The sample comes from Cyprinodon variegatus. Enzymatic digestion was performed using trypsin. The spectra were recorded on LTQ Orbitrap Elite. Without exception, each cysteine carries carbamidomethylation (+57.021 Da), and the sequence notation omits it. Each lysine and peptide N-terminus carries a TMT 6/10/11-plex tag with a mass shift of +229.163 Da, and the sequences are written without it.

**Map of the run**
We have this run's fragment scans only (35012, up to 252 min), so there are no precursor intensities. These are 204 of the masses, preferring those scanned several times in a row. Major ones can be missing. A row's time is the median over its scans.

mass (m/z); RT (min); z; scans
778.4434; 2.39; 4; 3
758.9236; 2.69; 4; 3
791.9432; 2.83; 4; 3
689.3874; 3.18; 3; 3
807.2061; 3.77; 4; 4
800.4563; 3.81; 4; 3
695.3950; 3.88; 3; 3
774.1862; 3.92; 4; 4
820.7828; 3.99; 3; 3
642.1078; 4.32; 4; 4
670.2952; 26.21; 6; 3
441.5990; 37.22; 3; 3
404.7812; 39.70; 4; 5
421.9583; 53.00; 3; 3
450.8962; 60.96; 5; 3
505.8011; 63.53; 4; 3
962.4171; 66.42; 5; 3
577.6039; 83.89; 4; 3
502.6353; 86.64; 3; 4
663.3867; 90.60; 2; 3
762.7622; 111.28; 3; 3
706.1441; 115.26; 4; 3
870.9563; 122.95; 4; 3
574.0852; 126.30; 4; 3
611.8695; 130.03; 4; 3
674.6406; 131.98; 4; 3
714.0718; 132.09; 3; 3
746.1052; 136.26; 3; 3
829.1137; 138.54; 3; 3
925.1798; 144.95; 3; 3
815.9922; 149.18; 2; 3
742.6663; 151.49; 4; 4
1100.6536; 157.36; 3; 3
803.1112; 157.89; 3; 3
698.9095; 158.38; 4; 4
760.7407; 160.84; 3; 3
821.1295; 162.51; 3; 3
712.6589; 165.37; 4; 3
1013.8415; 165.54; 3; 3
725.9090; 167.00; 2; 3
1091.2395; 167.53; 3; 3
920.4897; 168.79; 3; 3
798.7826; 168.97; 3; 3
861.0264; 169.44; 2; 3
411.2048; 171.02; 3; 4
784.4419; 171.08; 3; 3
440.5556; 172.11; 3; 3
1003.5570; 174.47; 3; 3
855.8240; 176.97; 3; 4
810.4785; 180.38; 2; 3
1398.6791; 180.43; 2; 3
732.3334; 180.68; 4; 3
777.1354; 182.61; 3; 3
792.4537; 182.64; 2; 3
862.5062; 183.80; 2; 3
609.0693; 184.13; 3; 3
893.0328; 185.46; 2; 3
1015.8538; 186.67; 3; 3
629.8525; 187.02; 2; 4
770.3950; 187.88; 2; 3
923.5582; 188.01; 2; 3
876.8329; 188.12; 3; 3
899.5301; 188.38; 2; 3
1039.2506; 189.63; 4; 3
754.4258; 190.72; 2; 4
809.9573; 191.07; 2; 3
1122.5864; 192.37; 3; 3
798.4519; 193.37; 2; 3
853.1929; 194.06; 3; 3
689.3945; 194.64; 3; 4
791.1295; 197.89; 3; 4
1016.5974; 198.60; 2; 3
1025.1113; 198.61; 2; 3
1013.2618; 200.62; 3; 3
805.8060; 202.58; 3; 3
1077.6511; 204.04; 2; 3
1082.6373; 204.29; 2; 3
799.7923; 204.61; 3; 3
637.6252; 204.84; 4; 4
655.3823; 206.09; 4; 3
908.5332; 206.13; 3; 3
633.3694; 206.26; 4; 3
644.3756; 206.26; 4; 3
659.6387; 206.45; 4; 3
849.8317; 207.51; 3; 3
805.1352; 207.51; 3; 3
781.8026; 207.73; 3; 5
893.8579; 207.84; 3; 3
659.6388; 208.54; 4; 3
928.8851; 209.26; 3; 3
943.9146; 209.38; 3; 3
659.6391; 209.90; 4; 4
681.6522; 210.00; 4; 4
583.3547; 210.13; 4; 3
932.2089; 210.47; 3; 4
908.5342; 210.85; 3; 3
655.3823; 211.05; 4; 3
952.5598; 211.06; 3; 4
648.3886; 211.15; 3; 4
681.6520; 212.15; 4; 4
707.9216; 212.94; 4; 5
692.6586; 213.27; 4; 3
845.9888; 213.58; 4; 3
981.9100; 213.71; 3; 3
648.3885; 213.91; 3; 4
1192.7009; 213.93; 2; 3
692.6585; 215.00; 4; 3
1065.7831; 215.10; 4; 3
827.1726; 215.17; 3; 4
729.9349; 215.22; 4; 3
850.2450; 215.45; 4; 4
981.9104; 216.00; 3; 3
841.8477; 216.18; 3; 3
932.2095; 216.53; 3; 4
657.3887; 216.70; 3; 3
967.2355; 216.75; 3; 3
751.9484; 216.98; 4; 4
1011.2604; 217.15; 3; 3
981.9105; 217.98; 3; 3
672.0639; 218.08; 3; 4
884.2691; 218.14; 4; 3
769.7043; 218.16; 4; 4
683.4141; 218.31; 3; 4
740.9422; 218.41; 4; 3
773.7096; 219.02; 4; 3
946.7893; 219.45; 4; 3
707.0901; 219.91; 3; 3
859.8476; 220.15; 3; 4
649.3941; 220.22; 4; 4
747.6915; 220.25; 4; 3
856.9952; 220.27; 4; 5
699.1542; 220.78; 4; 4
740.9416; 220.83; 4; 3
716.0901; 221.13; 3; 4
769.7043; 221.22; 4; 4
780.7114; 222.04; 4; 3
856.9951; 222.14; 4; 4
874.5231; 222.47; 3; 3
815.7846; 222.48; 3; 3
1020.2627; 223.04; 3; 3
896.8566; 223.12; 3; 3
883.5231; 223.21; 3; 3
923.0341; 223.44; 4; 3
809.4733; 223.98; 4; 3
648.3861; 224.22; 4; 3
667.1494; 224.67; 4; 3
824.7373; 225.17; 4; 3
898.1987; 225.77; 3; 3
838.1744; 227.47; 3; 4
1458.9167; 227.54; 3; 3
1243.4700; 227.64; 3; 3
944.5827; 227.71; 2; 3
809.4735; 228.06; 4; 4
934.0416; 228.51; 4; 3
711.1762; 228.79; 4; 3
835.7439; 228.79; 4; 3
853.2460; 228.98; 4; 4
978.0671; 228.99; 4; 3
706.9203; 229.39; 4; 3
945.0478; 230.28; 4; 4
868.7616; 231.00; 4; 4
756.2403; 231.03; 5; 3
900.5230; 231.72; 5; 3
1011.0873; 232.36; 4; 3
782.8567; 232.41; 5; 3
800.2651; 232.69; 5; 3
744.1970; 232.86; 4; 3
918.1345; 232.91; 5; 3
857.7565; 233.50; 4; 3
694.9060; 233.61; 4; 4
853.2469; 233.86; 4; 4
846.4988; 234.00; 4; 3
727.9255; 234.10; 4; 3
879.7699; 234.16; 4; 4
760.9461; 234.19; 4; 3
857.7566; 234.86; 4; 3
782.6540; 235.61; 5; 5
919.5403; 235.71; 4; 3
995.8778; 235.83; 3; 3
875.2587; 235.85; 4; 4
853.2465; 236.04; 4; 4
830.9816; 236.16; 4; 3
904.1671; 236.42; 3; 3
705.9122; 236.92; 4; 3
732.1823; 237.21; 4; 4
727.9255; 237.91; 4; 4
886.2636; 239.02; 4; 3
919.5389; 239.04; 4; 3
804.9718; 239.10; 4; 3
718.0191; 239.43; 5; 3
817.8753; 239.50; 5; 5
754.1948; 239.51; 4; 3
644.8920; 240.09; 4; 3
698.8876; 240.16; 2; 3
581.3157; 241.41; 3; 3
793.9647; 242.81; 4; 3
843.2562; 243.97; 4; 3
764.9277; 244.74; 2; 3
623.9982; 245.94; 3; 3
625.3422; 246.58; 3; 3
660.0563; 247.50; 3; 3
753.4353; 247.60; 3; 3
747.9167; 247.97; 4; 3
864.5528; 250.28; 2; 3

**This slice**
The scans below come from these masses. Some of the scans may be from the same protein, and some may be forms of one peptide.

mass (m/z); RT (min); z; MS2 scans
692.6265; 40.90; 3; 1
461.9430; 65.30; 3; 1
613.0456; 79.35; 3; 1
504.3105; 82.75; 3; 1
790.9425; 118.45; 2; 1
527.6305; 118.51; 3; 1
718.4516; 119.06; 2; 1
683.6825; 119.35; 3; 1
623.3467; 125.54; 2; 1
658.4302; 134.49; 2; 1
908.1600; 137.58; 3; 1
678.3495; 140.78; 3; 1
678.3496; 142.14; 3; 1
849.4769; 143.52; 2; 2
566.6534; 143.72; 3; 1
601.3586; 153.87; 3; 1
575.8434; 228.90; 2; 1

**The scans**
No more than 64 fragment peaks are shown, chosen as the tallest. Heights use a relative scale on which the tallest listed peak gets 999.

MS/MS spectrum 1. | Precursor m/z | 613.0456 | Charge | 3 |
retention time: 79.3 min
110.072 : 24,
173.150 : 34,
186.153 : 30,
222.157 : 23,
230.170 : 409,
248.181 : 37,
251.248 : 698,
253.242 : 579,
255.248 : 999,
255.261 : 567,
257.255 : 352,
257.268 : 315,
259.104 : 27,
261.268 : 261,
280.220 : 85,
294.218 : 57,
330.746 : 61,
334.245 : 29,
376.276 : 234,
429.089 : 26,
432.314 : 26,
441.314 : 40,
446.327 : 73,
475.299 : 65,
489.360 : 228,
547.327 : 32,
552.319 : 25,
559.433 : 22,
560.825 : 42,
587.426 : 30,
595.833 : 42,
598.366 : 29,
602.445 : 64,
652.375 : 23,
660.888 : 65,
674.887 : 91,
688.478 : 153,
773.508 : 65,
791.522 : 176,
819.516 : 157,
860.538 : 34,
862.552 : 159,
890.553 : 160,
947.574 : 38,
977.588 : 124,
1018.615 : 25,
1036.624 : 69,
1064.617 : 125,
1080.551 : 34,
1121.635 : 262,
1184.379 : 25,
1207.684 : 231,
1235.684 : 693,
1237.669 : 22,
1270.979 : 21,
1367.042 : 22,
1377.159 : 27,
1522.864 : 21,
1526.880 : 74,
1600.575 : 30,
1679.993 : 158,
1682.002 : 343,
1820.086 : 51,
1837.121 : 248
Peak annotations:
whole tag	230.170
int(SGN)	259.104
b1²⁺	294.218
y1	376.276
y2	489.360
b7-H2O²⁺	552.319
a1	559.433
b1	587.426
y3	602.445
b9²⁺	674.887
b2	688.478
y5	773.508
a3	791.522
b3	819.516
y6	860.538
b4	890.553
y7	947.574
b5	977.588
y8	1018.615
a6	1036.624
b6	1064.617
b7	1121.635
a8	1207.684
b8	1235.684
prec	1837.121
Best candidate: KTMASSGNLIK (99%)
From: Ubiquinol-cytochrome c reductase core protein 2b (A0A3Q2DA38)

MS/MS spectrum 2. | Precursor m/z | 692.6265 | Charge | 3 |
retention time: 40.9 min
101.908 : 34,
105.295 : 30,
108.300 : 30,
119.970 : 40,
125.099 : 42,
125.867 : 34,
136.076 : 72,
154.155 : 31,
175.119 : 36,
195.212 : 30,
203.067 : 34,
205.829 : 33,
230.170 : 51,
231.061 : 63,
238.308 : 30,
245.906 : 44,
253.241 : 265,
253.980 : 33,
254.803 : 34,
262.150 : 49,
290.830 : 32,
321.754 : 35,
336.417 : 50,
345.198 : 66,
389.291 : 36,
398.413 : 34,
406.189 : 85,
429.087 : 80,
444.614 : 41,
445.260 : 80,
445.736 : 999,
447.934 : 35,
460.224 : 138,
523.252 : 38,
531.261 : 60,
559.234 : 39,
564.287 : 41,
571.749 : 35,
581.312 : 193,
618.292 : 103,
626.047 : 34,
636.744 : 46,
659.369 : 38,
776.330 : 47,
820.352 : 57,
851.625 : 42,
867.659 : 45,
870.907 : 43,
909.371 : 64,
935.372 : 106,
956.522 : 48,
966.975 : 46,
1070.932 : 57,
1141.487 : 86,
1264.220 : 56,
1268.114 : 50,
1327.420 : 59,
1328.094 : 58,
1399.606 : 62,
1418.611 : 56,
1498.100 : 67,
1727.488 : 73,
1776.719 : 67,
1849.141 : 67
Peak annotations:
immonium Y	136.076
y1	175.119
whole tag	230.170
y2	262.150
b1	345.198
y6²⁺	406.189
b2	460.224
b3	531.261
y4-NH3	564.287
y4	581.312
b4	618.292
b6	820.352
y7-NH3	909.371
b7	935.372
y9	1141.487
Best candidate: DDASSDDSQDDDYRSR (99%)
From: Major facilitator superfamily domain containing 8 (A0A3Q2CDI7)

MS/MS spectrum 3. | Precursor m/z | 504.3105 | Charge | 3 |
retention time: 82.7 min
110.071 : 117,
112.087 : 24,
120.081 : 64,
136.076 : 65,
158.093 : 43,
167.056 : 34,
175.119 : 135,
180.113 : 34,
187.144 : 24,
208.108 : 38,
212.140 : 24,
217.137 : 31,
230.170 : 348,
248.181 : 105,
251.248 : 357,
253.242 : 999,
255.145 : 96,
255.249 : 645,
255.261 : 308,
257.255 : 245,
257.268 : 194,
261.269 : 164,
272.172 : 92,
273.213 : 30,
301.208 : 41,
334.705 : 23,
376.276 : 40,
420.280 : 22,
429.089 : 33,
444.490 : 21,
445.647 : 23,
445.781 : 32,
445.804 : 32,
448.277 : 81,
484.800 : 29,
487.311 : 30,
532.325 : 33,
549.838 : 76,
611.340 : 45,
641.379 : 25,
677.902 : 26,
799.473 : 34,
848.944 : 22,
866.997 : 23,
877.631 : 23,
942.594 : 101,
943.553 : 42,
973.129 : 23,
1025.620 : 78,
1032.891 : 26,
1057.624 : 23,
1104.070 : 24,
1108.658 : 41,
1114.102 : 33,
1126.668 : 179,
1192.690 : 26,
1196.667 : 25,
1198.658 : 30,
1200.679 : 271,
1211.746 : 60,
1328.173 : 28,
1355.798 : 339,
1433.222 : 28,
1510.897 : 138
Peak annotations:
immonium R-NH3	112.087
immonium F	120.081
immonium Y	136.076
y1-NH3	158.093
y1	175.119
whole tag	230.170
y2-NH3	255.145
y2	272.172
a1	273.213
b1	301.208
a2	420.280
b2	448.277
b4²⁺	484.800
y7²⁺	532.325
b3	611.340
b5	1025.620
b6-H2O	1108.658
b6	1126.668
Best candidate: AFYKGTIPR (99%)
From: Solute carrier family 25 member 1 (A0A3Q2DTK1)

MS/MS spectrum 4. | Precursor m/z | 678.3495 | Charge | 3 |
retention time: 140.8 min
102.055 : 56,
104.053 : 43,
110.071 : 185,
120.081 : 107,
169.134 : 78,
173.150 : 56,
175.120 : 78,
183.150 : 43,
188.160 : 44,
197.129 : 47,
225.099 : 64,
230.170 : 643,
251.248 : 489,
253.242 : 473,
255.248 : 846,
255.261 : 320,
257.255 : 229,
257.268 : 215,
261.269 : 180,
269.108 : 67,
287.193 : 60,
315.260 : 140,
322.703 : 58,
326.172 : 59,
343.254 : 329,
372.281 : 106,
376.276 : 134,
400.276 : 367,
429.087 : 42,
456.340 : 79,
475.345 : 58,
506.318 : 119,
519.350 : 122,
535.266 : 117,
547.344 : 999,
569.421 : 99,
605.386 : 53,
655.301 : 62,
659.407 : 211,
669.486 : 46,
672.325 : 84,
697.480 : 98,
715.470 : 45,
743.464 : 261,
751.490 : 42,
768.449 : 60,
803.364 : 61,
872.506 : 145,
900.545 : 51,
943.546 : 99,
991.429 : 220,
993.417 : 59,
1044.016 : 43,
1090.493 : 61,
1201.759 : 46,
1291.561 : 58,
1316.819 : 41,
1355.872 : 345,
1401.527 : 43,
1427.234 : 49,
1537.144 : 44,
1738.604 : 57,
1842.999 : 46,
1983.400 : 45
Peak annotations:
immonium E	102.055
immonium M	104.053
immonium H	110.071
immonium F	120.081
y1	175.120
whole tag	230.170
b1	287.193
int(PVE)	326.172
a2	372.281
b2	400.276
a3	519.350
y4	535.266
b3	547.344
y5-NH3	655.301
y5	672.325
a5	715.470
b5	743.464
y6	803.364
b6	872.506
b7	943.546
y8	991.429
y9	1090.493
Best candidate: GLFPVEAVGMMHSICR (99%)
From: Pyruvate kinase (A0A3Q2CNI3)

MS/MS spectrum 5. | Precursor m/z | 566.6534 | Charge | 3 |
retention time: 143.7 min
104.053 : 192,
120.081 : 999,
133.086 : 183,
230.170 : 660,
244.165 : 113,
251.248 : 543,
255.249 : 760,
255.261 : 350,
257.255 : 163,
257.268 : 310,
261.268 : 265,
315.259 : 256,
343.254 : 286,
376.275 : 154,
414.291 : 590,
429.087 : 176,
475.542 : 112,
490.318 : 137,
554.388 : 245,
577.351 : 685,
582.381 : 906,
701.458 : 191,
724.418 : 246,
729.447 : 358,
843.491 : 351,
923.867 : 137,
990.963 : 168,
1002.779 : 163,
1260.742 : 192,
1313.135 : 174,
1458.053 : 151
Peak annotations:
immonium M	104.053
immonium F	120.081
whole tag	230.170
a1	315.259
b1	343.254
y1	376.275
b2	414.291
y2	490.318
a4	554.388
y3	577.351
b4	582.381
a5	701.458
y4	724.418
b5	729.447
b6	843.491
Best candidate: IAPAFNMFSNK (99%)
From: Thioredoxin-like 1 (A0A3Q2CL56)

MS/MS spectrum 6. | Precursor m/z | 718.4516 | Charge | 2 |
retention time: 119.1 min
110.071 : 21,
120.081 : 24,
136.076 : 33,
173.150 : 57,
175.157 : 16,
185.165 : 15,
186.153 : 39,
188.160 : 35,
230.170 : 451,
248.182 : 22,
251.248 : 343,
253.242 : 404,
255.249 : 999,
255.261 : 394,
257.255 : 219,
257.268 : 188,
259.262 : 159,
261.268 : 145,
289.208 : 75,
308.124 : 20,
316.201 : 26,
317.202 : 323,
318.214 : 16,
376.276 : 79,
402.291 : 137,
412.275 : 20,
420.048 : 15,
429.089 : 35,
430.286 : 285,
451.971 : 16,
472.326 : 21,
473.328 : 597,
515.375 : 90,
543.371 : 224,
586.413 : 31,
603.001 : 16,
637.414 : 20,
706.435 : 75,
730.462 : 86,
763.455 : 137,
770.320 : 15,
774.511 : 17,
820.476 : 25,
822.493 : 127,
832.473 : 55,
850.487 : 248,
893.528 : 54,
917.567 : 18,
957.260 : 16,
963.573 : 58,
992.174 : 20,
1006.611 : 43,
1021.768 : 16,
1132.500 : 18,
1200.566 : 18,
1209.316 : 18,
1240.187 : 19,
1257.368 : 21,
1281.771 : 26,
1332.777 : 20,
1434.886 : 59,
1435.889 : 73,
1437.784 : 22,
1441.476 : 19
Peak annotations:
immonium Y	136.076
whole tag	230.170
a1	289.208
int(YGS)	308.124
b1	317.202
y1	376.276
a2	402.291
b2-H2O	412.275
b2	430.286
y2	473.328
a3	515.375
b3	543.371
y3	586.413
b4	706.435
y5	730.462
b5	763.455
a6	822.493
b6-H2O	832.473
b6	850.487
y6	893.528
b7	963.573
y7	1006.611
prec	1435.889
Best candidate: SLLYGSIPK (99%)
From: Solute carrier family 25 member 1 (A0A3Q2DTK1)

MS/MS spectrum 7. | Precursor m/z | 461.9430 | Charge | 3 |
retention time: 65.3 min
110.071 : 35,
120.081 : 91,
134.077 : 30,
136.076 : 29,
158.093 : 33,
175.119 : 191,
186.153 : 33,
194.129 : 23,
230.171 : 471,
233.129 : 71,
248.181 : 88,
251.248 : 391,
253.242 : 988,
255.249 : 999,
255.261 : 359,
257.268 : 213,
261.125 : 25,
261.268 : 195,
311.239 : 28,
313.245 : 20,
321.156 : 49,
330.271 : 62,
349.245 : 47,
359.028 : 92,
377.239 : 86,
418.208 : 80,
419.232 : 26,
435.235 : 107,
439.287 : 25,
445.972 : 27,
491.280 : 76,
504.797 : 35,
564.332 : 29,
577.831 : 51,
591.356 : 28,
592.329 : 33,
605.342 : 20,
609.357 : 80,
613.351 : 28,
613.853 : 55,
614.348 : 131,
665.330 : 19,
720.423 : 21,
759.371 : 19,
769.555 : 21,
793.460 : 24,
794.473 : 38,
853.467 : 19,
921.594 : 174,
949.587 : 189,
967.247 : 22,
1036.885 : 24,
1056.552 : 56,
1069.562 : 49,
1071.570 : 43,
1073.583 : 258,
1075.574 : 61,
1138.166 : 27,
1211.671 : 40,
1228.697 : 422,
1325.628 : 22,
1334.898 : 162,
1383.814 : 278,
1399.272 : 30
Peak annotations:
immonium F	120.081
immonium Y	136.076
y1-NH3	158.093
y1	175.119
whole tag	230.171
y2-NH3	321.156
a1	349.245
b1	377.239
y3-NH3	418.208
y3	435.235
b2	491.280
a3	564.332
b3	592.329
a4	921.594
b4	949.587
prec	1383.814
Best candidate: FNTKPYR (75%); or something else (25%)
From: Carotenoid-cleaving dioxygenase, mitochondrial (A0A3Q2DIA0), if the peptide is right

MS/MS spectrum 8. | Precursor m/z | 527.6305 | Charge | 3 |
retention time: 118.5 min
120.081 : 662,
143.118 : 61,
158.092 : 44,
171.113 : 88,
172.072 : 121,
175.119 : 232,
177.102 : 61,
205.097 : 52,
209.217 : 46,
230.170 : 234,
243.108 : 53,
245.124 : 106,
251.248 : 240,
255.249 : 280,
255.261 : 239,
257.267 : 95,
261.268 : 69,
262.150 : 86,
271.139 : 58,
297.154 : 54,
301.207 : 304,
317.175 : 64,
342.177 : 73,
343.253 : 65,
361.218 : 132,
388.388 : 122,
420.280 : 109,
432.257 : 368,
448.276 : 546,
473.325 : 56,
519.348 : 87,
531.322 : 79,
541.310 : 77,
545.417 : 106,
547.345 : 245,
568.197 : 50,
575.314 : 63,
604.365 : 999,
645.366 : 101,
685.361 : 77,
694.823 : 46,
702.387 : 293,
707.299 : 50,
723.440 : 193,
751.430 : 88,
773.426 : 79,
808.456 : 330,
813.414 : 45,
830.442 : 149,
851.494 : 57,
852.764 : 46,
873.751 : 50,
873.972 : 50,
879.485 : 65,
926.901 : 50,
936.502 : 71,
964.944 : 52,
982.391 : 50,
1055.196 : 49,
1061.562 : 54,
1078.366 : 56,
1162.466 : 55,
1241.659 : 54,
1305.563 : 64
Peak annotations:
immonium F	120.081
int(VA-CO)	143.118
y1-NH3	158.092
int(VA)	171.113
int(GN)	172.072
y1	175.119
int(GF-CO)	177.102
int(GF)	205.097
whole tag	230.170
int(AGN)	243.108
y2-NH3	245.124
y2	262.150
int(GNV)	271.139
b1	301.207
int(AGNV)	342.177
y3	361.218
a2	420.280
y4	432.257
b2	448.276
a3	519.348
y5	531.322
b3	547.345
b4	604.365
y6	645.366
y7-NH3	685.361
y7	702.387
a5	723.440
b5	751.430
y8	773.426
b6	808.456
y9-NH3	813.414
y9	830.442
a7	851.494
b7	879.485
b8	936.502
Best candidate: AFVGFGAGNVAVSR (99%)
From: Major facilitator superfamily domain containing 8 (A0A3Q2CDI7)

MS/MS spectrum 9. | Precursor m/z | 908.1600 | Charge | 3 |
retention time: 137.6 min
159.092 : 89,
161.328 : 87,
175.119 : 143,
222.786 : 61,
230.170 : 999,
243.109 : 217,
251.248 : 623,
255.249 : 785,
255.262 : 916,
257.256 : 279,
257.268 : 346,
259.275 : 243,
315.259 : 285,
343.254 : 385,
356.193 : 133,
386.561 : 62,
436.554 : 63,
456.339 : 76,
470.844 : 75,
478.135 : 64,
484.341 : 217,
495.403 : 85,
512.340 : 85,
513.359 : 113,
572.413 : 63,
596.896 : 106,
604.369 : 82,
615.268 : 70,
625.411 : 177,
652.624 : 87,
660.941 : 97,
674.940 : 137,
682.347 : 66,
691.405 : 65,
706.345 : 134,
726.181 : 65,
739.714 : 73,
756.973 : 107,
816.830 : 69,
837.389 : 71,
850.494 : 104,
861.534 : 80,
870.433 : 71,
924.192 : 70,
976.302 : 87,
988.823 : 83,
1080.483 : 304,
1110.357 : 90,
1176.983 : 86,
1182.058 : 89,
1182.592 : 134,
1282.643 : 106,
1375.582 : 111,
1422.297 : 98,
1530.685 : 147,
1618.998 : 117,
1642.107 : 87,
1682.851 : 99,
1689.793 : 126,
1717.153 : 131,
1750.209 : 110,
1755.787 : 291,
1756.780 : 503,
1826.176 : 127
Peak annotations:
immonium W	159.092
y1	175.119
whole tag	230.170
a1	315.259
b1	343.254
b2	456.339
b5²⁺	484.341
int(GPK)	512.340
b3	513.359
b7²⁺	596.896
b8²⁺	625.411
b9²⁺	674.940
y8	706.345
y9	837.389
b12²⁺	850.494
y11	1080.483
y15	1530.685
y17	1755.787
y17 iso1	1756.780
Best candidate: ILGPKPQGVYMGWMTASGSGAR (99%)
From: Major facilitator superfamily domain containing 8 (A0A3Q2CDI7)

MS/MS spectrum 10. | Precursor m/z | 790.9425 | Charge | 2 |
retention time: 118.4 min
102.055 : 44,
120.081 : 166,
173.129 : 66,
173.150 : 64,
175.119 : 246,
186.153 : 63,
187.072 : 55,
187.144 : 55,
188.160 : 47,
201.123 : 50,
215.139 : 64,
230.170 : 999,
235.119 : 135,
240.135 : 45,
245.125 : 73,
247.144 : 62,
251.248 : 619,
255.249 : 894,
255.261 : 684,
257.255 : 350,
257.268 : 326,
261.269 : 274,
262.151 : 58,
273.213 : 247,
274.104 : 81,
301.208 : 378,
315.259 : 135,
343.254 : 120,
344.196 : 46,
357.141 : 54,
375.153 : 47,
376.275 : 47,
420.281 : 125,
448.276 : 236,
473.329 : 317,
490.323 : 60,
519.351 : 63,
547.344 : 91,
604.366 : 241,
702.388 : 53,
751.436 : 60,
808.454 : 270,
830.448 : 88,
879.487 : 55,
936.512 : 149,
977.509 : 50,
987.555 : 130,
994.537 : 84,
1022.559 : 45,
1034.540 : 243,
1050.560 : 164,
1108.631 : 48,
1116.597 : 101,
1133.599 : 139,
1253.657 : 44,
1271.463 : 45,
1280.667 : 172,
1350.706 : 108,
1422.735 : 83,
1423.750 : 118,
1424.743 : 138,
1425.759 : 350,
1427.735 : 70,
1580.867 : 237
Same neutral mass as scan 8, in a different charge state and at about the same time. Recurring here: scan 8's b5, b6, b7, b8, y1, y2, y7 and y9.
Peak annotations:
immonium F	120.081
y1	175.119
whole tag	230.170
y2-NH3	245.125
y2	262.151
a1	273.213
b1	301.208
y3-NH3	344.196
a2	420.281
b2	448.276
a3	519.351
b3	547.344
b4	604.366
y7	702.388
b5	751.436
b6	808.454
y9	830.448
b7	879.487
b8	936.512
y10	977.509
a9	1022.559
y11	1034.540
b9	1050.560
y12	1133.599
y13	1280.667
prec	1580.867
Best candidate: AFVGFGAGNVAVSR (99%)
From: Major facilitator superfamily domain containing 8 (A0A3Q2CDI7)

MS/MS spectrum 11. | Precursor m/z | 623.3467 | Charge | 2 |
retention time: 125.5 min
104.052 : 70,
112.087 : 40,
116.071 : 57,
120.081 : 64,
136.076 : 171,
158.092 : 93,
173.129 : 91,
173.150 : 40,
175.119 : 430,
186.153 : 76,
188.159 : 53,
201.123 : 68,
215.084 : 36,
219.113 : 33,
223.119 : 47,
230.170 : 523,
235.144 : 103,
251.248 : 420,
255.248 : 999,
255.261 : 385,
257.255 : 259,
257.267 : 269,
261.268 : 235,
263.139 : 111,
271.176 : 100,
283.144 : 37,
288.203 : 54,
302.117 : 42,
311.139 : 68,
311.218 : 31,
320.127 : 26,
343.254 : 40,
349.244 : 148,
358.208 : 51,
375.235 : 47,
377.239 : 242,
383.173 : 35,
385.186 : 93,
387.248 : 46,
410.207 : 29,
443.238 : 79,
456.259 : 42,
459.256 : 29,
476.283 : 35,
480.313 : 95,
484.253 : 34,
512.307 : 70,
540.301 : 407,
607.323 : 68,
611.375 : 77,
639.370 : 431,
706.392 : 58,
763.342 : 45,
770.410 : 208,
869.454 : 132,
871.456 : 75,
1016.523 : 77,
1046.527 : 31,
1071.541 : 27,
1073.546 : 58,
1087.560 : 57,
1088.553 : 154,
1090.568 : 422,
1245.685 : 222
Peak annotations:
immonium M	104.052
immonium R-NH3	112.087
immonium F	120.081
immonium Y	136.076
y1-NH3	158.092
y1	175.119
whole tag	230.170
y2-NH3	271.176
y2	288.203
int(MTS-H2O)	302.117
int(MTS)	320.127
a1	349.244
y3-NH3	358.208
y3	375.235
b1	377.239
y4-NH3	459.256
y4	476.283
a2	512.307
b2	540.301
y5	607.323
a3	611.375
b3	639.370
y6	706.392
b4	770.410
y7	869.454
b5	871.456
prec	1245.685
Best candidate: FYVMTSLR (99%)
From: Solute carrier family 25 member 1 (A0A3Q2DTK1)

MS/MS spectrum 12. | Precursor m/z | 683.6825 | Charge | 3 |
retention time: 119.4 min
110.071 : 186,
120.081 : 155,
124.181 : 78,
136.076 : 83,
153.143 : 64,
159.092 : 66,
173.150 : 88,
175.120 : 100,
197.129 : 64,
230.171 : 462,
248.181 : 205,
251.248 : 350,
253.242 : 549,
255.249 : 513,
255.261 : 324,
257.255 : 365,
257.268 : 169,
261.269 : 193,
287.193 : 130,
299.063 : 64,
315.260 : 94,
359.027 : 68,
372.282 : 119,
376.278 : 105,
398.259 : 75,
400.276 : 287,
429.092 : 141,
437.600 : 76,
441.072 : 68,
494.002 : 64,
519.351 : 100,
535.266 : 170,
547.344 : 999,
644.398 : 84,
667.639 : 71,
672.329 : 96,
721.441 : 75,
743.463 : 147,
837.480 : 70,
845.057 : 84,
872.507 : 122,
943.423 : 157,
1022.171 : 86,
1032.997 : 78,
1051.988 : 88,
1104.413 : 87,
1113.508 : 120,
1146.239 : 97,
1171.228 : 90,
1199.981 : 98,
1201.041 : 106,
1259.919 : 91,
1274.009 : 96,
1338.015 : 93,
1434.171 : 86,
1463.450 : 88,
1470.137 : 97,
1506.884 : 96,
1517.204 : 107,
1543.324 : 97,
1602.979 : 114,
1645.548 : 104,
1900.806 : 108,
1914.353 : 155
Against scan 4, the neutral mass is about 16.00 Da heavier. Recurring here: that scan's b1, b2, b3, b5, b6, y1, y4 and y5.
Peak annotations:
immonium H	110.071
immonium F	120.081
y1	175.120
whole tag	230.171
b1	287.193
a2	372.282
b2	400.276
a3	519.351
y4	535.266
b3	547.344
b4	644.398
y5	672.329
b5	743.463
b6	872.507
y8-CH4SO	943.423
Best candidate: GLFPVEAVGM[Oxidation]MHSICR (55%); or GLFPVEAVGMM[Oxidation]HSICR (40%)
Same sequence; the site is what is uncertain.
From: Pyruvate kinase (A0A3Q2CNI3)

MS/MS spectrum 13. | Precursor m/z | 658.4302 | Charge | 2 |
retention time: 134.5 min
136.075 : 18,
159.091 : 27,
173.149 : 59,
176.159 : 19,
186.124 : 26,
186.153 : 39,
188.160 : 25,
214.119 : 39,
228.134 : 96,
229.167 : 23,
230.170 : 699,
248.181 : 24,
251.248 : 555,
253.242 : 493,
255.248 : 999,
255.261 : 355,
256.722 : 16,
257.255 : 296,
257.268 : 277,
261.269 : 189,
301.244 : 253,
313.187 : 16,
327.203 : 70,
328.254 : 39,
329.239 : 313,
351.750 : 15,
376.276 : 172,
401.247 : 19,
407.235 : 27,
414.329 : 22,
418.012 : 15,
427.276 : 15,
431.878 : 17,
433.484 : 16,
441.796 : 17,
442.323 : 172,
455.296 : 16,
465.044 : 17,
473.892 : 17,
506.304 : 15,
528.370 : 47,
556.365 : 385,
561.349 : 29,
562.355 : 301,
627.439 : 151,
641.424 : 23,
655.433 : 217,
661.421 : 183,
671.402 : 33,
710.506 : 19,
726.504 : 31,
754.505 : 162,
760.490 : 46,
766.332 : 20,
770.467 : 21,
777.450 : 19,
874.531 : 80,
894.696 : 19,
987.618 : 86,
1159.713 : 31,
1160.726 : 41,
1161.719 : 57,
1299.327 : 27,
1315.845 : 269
Peak annotations:
immonium W	159.091
whole tag	230.170
a1	301.244
int(NVV)	313.187
int(LNV)	327.203
b1	329.239
y1	376.276
a2	414.329
b2	442.323
a3	528.370
b3	556.365
y2	562.355
a4	627.439
b4	655.433
y3	661.421
a5	726.504
b5	754.505
y4	760.490
y5	874.531
y6	987.618
prec	1315.845
Best candidate: VLNVVWK (99%)
From: Solute carrier family 25 member 1 (A0A3Q2DTK1)

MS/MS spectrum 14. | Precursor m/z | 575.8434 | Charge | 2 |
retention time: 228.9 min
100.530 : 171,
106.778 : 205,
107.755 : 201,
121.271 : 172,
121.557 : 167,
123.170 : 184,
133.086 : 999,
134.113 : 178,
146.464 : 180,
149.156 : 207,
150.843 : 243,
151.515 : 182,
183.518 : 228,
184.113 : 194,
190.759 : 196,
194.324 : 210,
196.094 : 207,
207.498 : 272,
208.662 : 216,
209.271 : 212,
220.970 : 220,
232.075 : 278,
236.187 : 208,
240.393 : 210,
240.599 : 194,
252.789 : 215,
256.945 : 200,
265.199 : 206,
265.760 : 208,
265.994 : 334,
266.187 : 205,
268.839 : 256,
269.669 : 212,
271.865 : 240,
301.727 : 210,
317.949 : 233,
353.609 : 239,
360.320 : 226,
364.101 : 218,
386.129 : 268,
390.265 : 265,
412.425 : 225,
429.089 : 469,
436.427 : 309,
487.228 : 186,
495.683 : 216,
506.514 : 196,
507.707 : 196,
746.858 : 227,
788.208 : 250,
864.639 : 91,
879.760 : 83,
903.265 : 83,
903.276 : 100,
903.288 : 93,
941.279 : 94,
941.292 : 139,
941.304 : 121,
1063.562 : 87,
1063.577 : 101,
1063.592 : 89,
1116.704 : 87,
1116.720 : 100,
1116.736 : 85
Peak annotations: no ion series assigned
Best candidate: no peptide assigned

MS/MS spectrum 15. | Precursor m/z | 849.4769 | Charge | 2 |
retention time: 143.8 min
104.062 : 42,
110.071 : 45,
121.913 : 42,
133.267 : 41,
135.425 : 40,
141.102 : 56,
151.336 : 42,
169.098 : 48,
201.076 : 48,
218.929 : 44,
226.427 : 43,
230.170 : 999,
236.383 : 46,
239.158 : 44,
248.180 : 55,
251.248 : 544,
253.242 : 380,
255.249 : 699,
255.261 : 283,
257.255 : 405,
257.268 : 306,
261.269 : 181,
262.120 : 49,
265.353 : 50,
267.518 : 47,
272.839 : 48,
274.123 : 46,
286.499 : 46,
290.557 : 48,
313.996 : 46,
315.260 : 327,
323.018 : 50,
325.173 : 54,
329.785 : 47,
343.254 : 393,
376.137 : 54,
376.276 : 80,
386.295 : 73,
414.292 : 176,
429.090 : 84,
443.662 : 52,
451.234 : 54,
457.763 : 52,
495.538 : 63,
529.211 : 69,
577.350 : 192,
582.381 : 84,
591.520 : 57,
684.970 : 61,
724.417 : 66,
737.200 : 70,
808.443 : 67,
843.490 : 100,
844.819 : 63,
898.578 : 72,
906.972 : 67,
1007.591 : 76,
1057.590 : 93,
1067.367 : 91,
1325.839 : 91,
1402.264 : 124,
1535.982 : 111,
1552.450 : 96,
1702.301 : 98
Same neutral mass as scan 5, in a different charge state and at about the same time. Recurring here: that scan's b1, b2, b4, b6, y1, y3 and y4.
Peak annotations:
whole tag	230.170
a1	315.260
b1	343.254
y1	376.276
a2	386.295
b2	414.292
y3	577.350
b4	582.381
y4	724.417
b6	843.490
Best candidate: IAPAFNMFSNK (99%)
From: Thioredoxin-like 1 (A0A3Q2CL56)

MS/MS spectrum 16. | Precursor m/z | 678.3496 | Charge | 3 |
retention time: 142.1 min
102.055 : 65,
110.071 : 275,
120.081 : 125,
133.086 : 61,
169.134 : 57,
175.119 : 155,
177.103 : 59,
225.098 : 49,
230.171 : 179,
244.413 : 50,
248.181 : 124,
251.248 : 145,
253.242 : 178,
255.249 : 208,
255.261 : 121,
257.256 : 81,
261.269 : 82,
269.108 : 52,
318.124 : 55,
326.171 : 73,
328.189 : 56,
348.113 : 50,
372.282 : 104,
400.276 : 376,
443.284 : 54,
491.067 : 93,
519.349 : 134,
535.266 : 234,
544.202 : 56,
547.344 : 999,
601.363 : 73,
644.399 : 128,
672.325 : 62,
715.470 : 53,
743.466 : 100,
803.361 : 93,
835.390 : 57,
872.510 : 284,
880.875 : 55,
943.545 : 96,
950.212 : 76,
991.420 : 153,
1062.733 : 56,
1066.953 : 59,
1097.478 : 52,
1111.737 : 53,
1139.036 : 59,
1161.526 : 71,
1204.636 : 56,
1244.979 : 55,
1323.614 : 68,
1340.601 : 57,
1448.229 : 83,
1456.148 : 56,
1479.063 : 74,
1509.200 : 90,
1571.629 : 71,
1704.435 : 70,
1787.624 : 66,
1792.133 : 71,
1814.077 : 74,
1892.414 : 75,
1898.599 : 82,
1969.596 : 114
Same precursor as scan 4. Shared peaks include that scan's b5, b6, b7, y1, y4, y5, y6 and y8.
Peak annotations:
immonium E	102.055
immonium H	110.071
immonium F	120.081
y1	175.119
int(HS)	225.098
whole tag	230.171
int(MH)	269.108
y2-NH3	318.124
int(PVE)	326.171
a2	372.282
b2	400.276
a3	519.349
y4	535.266
b3	547.344
b4	644.399
y5	672.325
a5	715.470
b5	743.466
y6	803.361
b6	872.510
b7	943.545
y8	991.420
y10	1161.526
Best candidate: GLFPVEAVGMMHSICR (99%)
From: Pyruvate kinase (A0A3Q2CNI3)

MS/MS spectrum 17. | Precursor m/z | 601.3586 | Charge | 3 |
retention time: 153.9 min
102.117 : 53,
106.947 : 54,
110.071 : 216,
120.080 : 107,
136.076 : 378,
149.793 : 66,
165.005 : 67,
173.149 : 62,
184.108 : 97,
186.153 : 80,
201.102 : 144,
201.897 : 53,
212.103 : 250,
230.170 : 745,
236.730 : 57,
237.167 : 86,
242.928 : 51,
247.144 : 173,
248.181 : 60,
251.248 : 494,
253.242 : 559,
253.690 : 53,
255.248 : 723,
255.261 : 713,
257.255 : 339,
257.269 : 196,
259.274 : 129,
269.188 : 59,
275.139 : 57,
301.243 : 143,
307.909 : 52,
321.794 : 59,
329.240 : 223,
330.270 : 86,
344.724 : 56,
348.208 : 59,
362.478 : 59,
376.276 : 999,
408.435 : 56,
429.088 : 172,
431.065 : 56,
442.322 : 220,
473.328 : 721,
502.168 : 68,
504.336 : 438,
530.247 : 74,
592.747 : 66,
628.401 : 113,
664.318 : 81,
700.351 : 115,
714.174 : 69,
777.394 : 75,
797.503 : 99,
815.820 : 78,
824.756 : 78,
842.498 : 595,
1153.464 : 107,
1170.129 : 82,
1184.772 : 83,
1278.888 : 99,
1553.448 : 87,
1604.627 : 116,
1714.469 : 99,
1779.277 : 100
Peak annotations:
immonium Y	136.076
whole tag	230.170
y2²⁺	237.167
a1	301.243
b1	329.240
y1	376.276
b2	442.322
y2	473.328
b3	628.401
y5	797.503
b5	842.498
Best candidate: VIWVDYPNLPK (99%)
From: Pyruvate kinase (A0A3Q2CNI3)

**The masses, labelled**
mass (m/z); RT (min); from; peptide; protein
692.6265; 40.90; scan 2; DDASSDDSQDDDYRSR; Major facilitator superfamily domain containing 8 (A0A3Q2CDI7)
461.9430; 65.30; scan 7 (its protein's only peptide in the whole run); FNTKPYR (uncertain); Carotenoid-cleaving dioxygenase, mitochondrial (A0A3Q2DIA0), if the peptide is right (rests on one peptide)
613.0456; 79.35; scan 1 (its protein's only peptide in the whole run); KTMASSGNLIK; Ubiquinol-cytochrome c reductase core protein 2b (A0A3Q2DA38) (rests on one peptide)
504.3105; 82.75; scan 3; AFYKGTIPR; Solute carrier family 25 member 1 (A0A3Q2DTK1)
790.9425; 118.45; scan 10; AFVGFGAGNVAVSR; Major facilitator superfamily domain containing 8 (A0A3Q2CDI7)
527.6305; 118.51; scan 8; AFVGFGAGNVAVSR; Major facilitator superfamily domain containing 8 (A0A3Q2CDI7)
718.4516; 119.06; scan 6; SLLYGSIPK; Solute carrier family 25 member 1 (A0A3Q2DTK1)
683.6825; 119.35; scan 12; GLFPVEAVGM[Oxidation]MHSICR (site uncertain); Pyruvate kinase (A0A3Q2CNI3)
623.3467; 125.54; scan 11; FYVMTSLR; Solute carrier family 25 member 1 (A0A3Q2DTK1)
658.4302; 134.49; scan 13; VLNVVWK; Solute carrier family 25 member 1 (A0A3Q2DTK1)
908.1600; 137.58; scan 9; ILGPKPQGVYMGWMTASGSGAR; Major facilitator superfamily domain containing 8 (A0A3Q2CDI7)
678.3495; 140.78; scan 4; GLFPVEAVGMMHSICR; Pyruvate kinase (A0A3Q2CNI3)
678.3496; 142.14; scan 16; GLFPVEAVGMMHSICR; Pyruvate kinase (A0A3Q2CNI3)
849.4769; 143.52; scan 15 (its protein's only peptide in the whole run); IAPAFNMFSNK; Thioredoxin-like 1 (A0A3Q2CL56) (rests on one peptide)
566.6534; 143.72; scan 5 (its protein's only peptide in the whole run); IAPAFNMFSNK; Thioredoxin-like 1 (A0A3Q2CL56) (rests on one peptide)
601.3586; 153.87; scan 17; VIWVDYPNLPK; Pyruvate kinase (A0A3Q2CNI3)
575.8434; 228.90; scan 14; unknown; -

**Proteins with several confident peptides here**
- Scans 2, 8, 9 and 10: 3 peptides of Major facilitator superfamily domain containing 8 (A0A3Q2CDI7). These scans cover residues 15-30, 135-148 and 433-454 of its 507 residues.
- Scans 3, 6, 11 and 13: 4 peptides of Solute carrier family 25 member 1 (A0A3Q2DTK1). These scans cover residues 95-103, 205-212, 280-288 and 309-315 of its 317 residues.
- Scans 4, 12, 16 and 17: 2 peptides of Pyruvate kinase (A0A3Q2CNI3). These scans cover residues 168-178 and 381-396 of its 544 residues.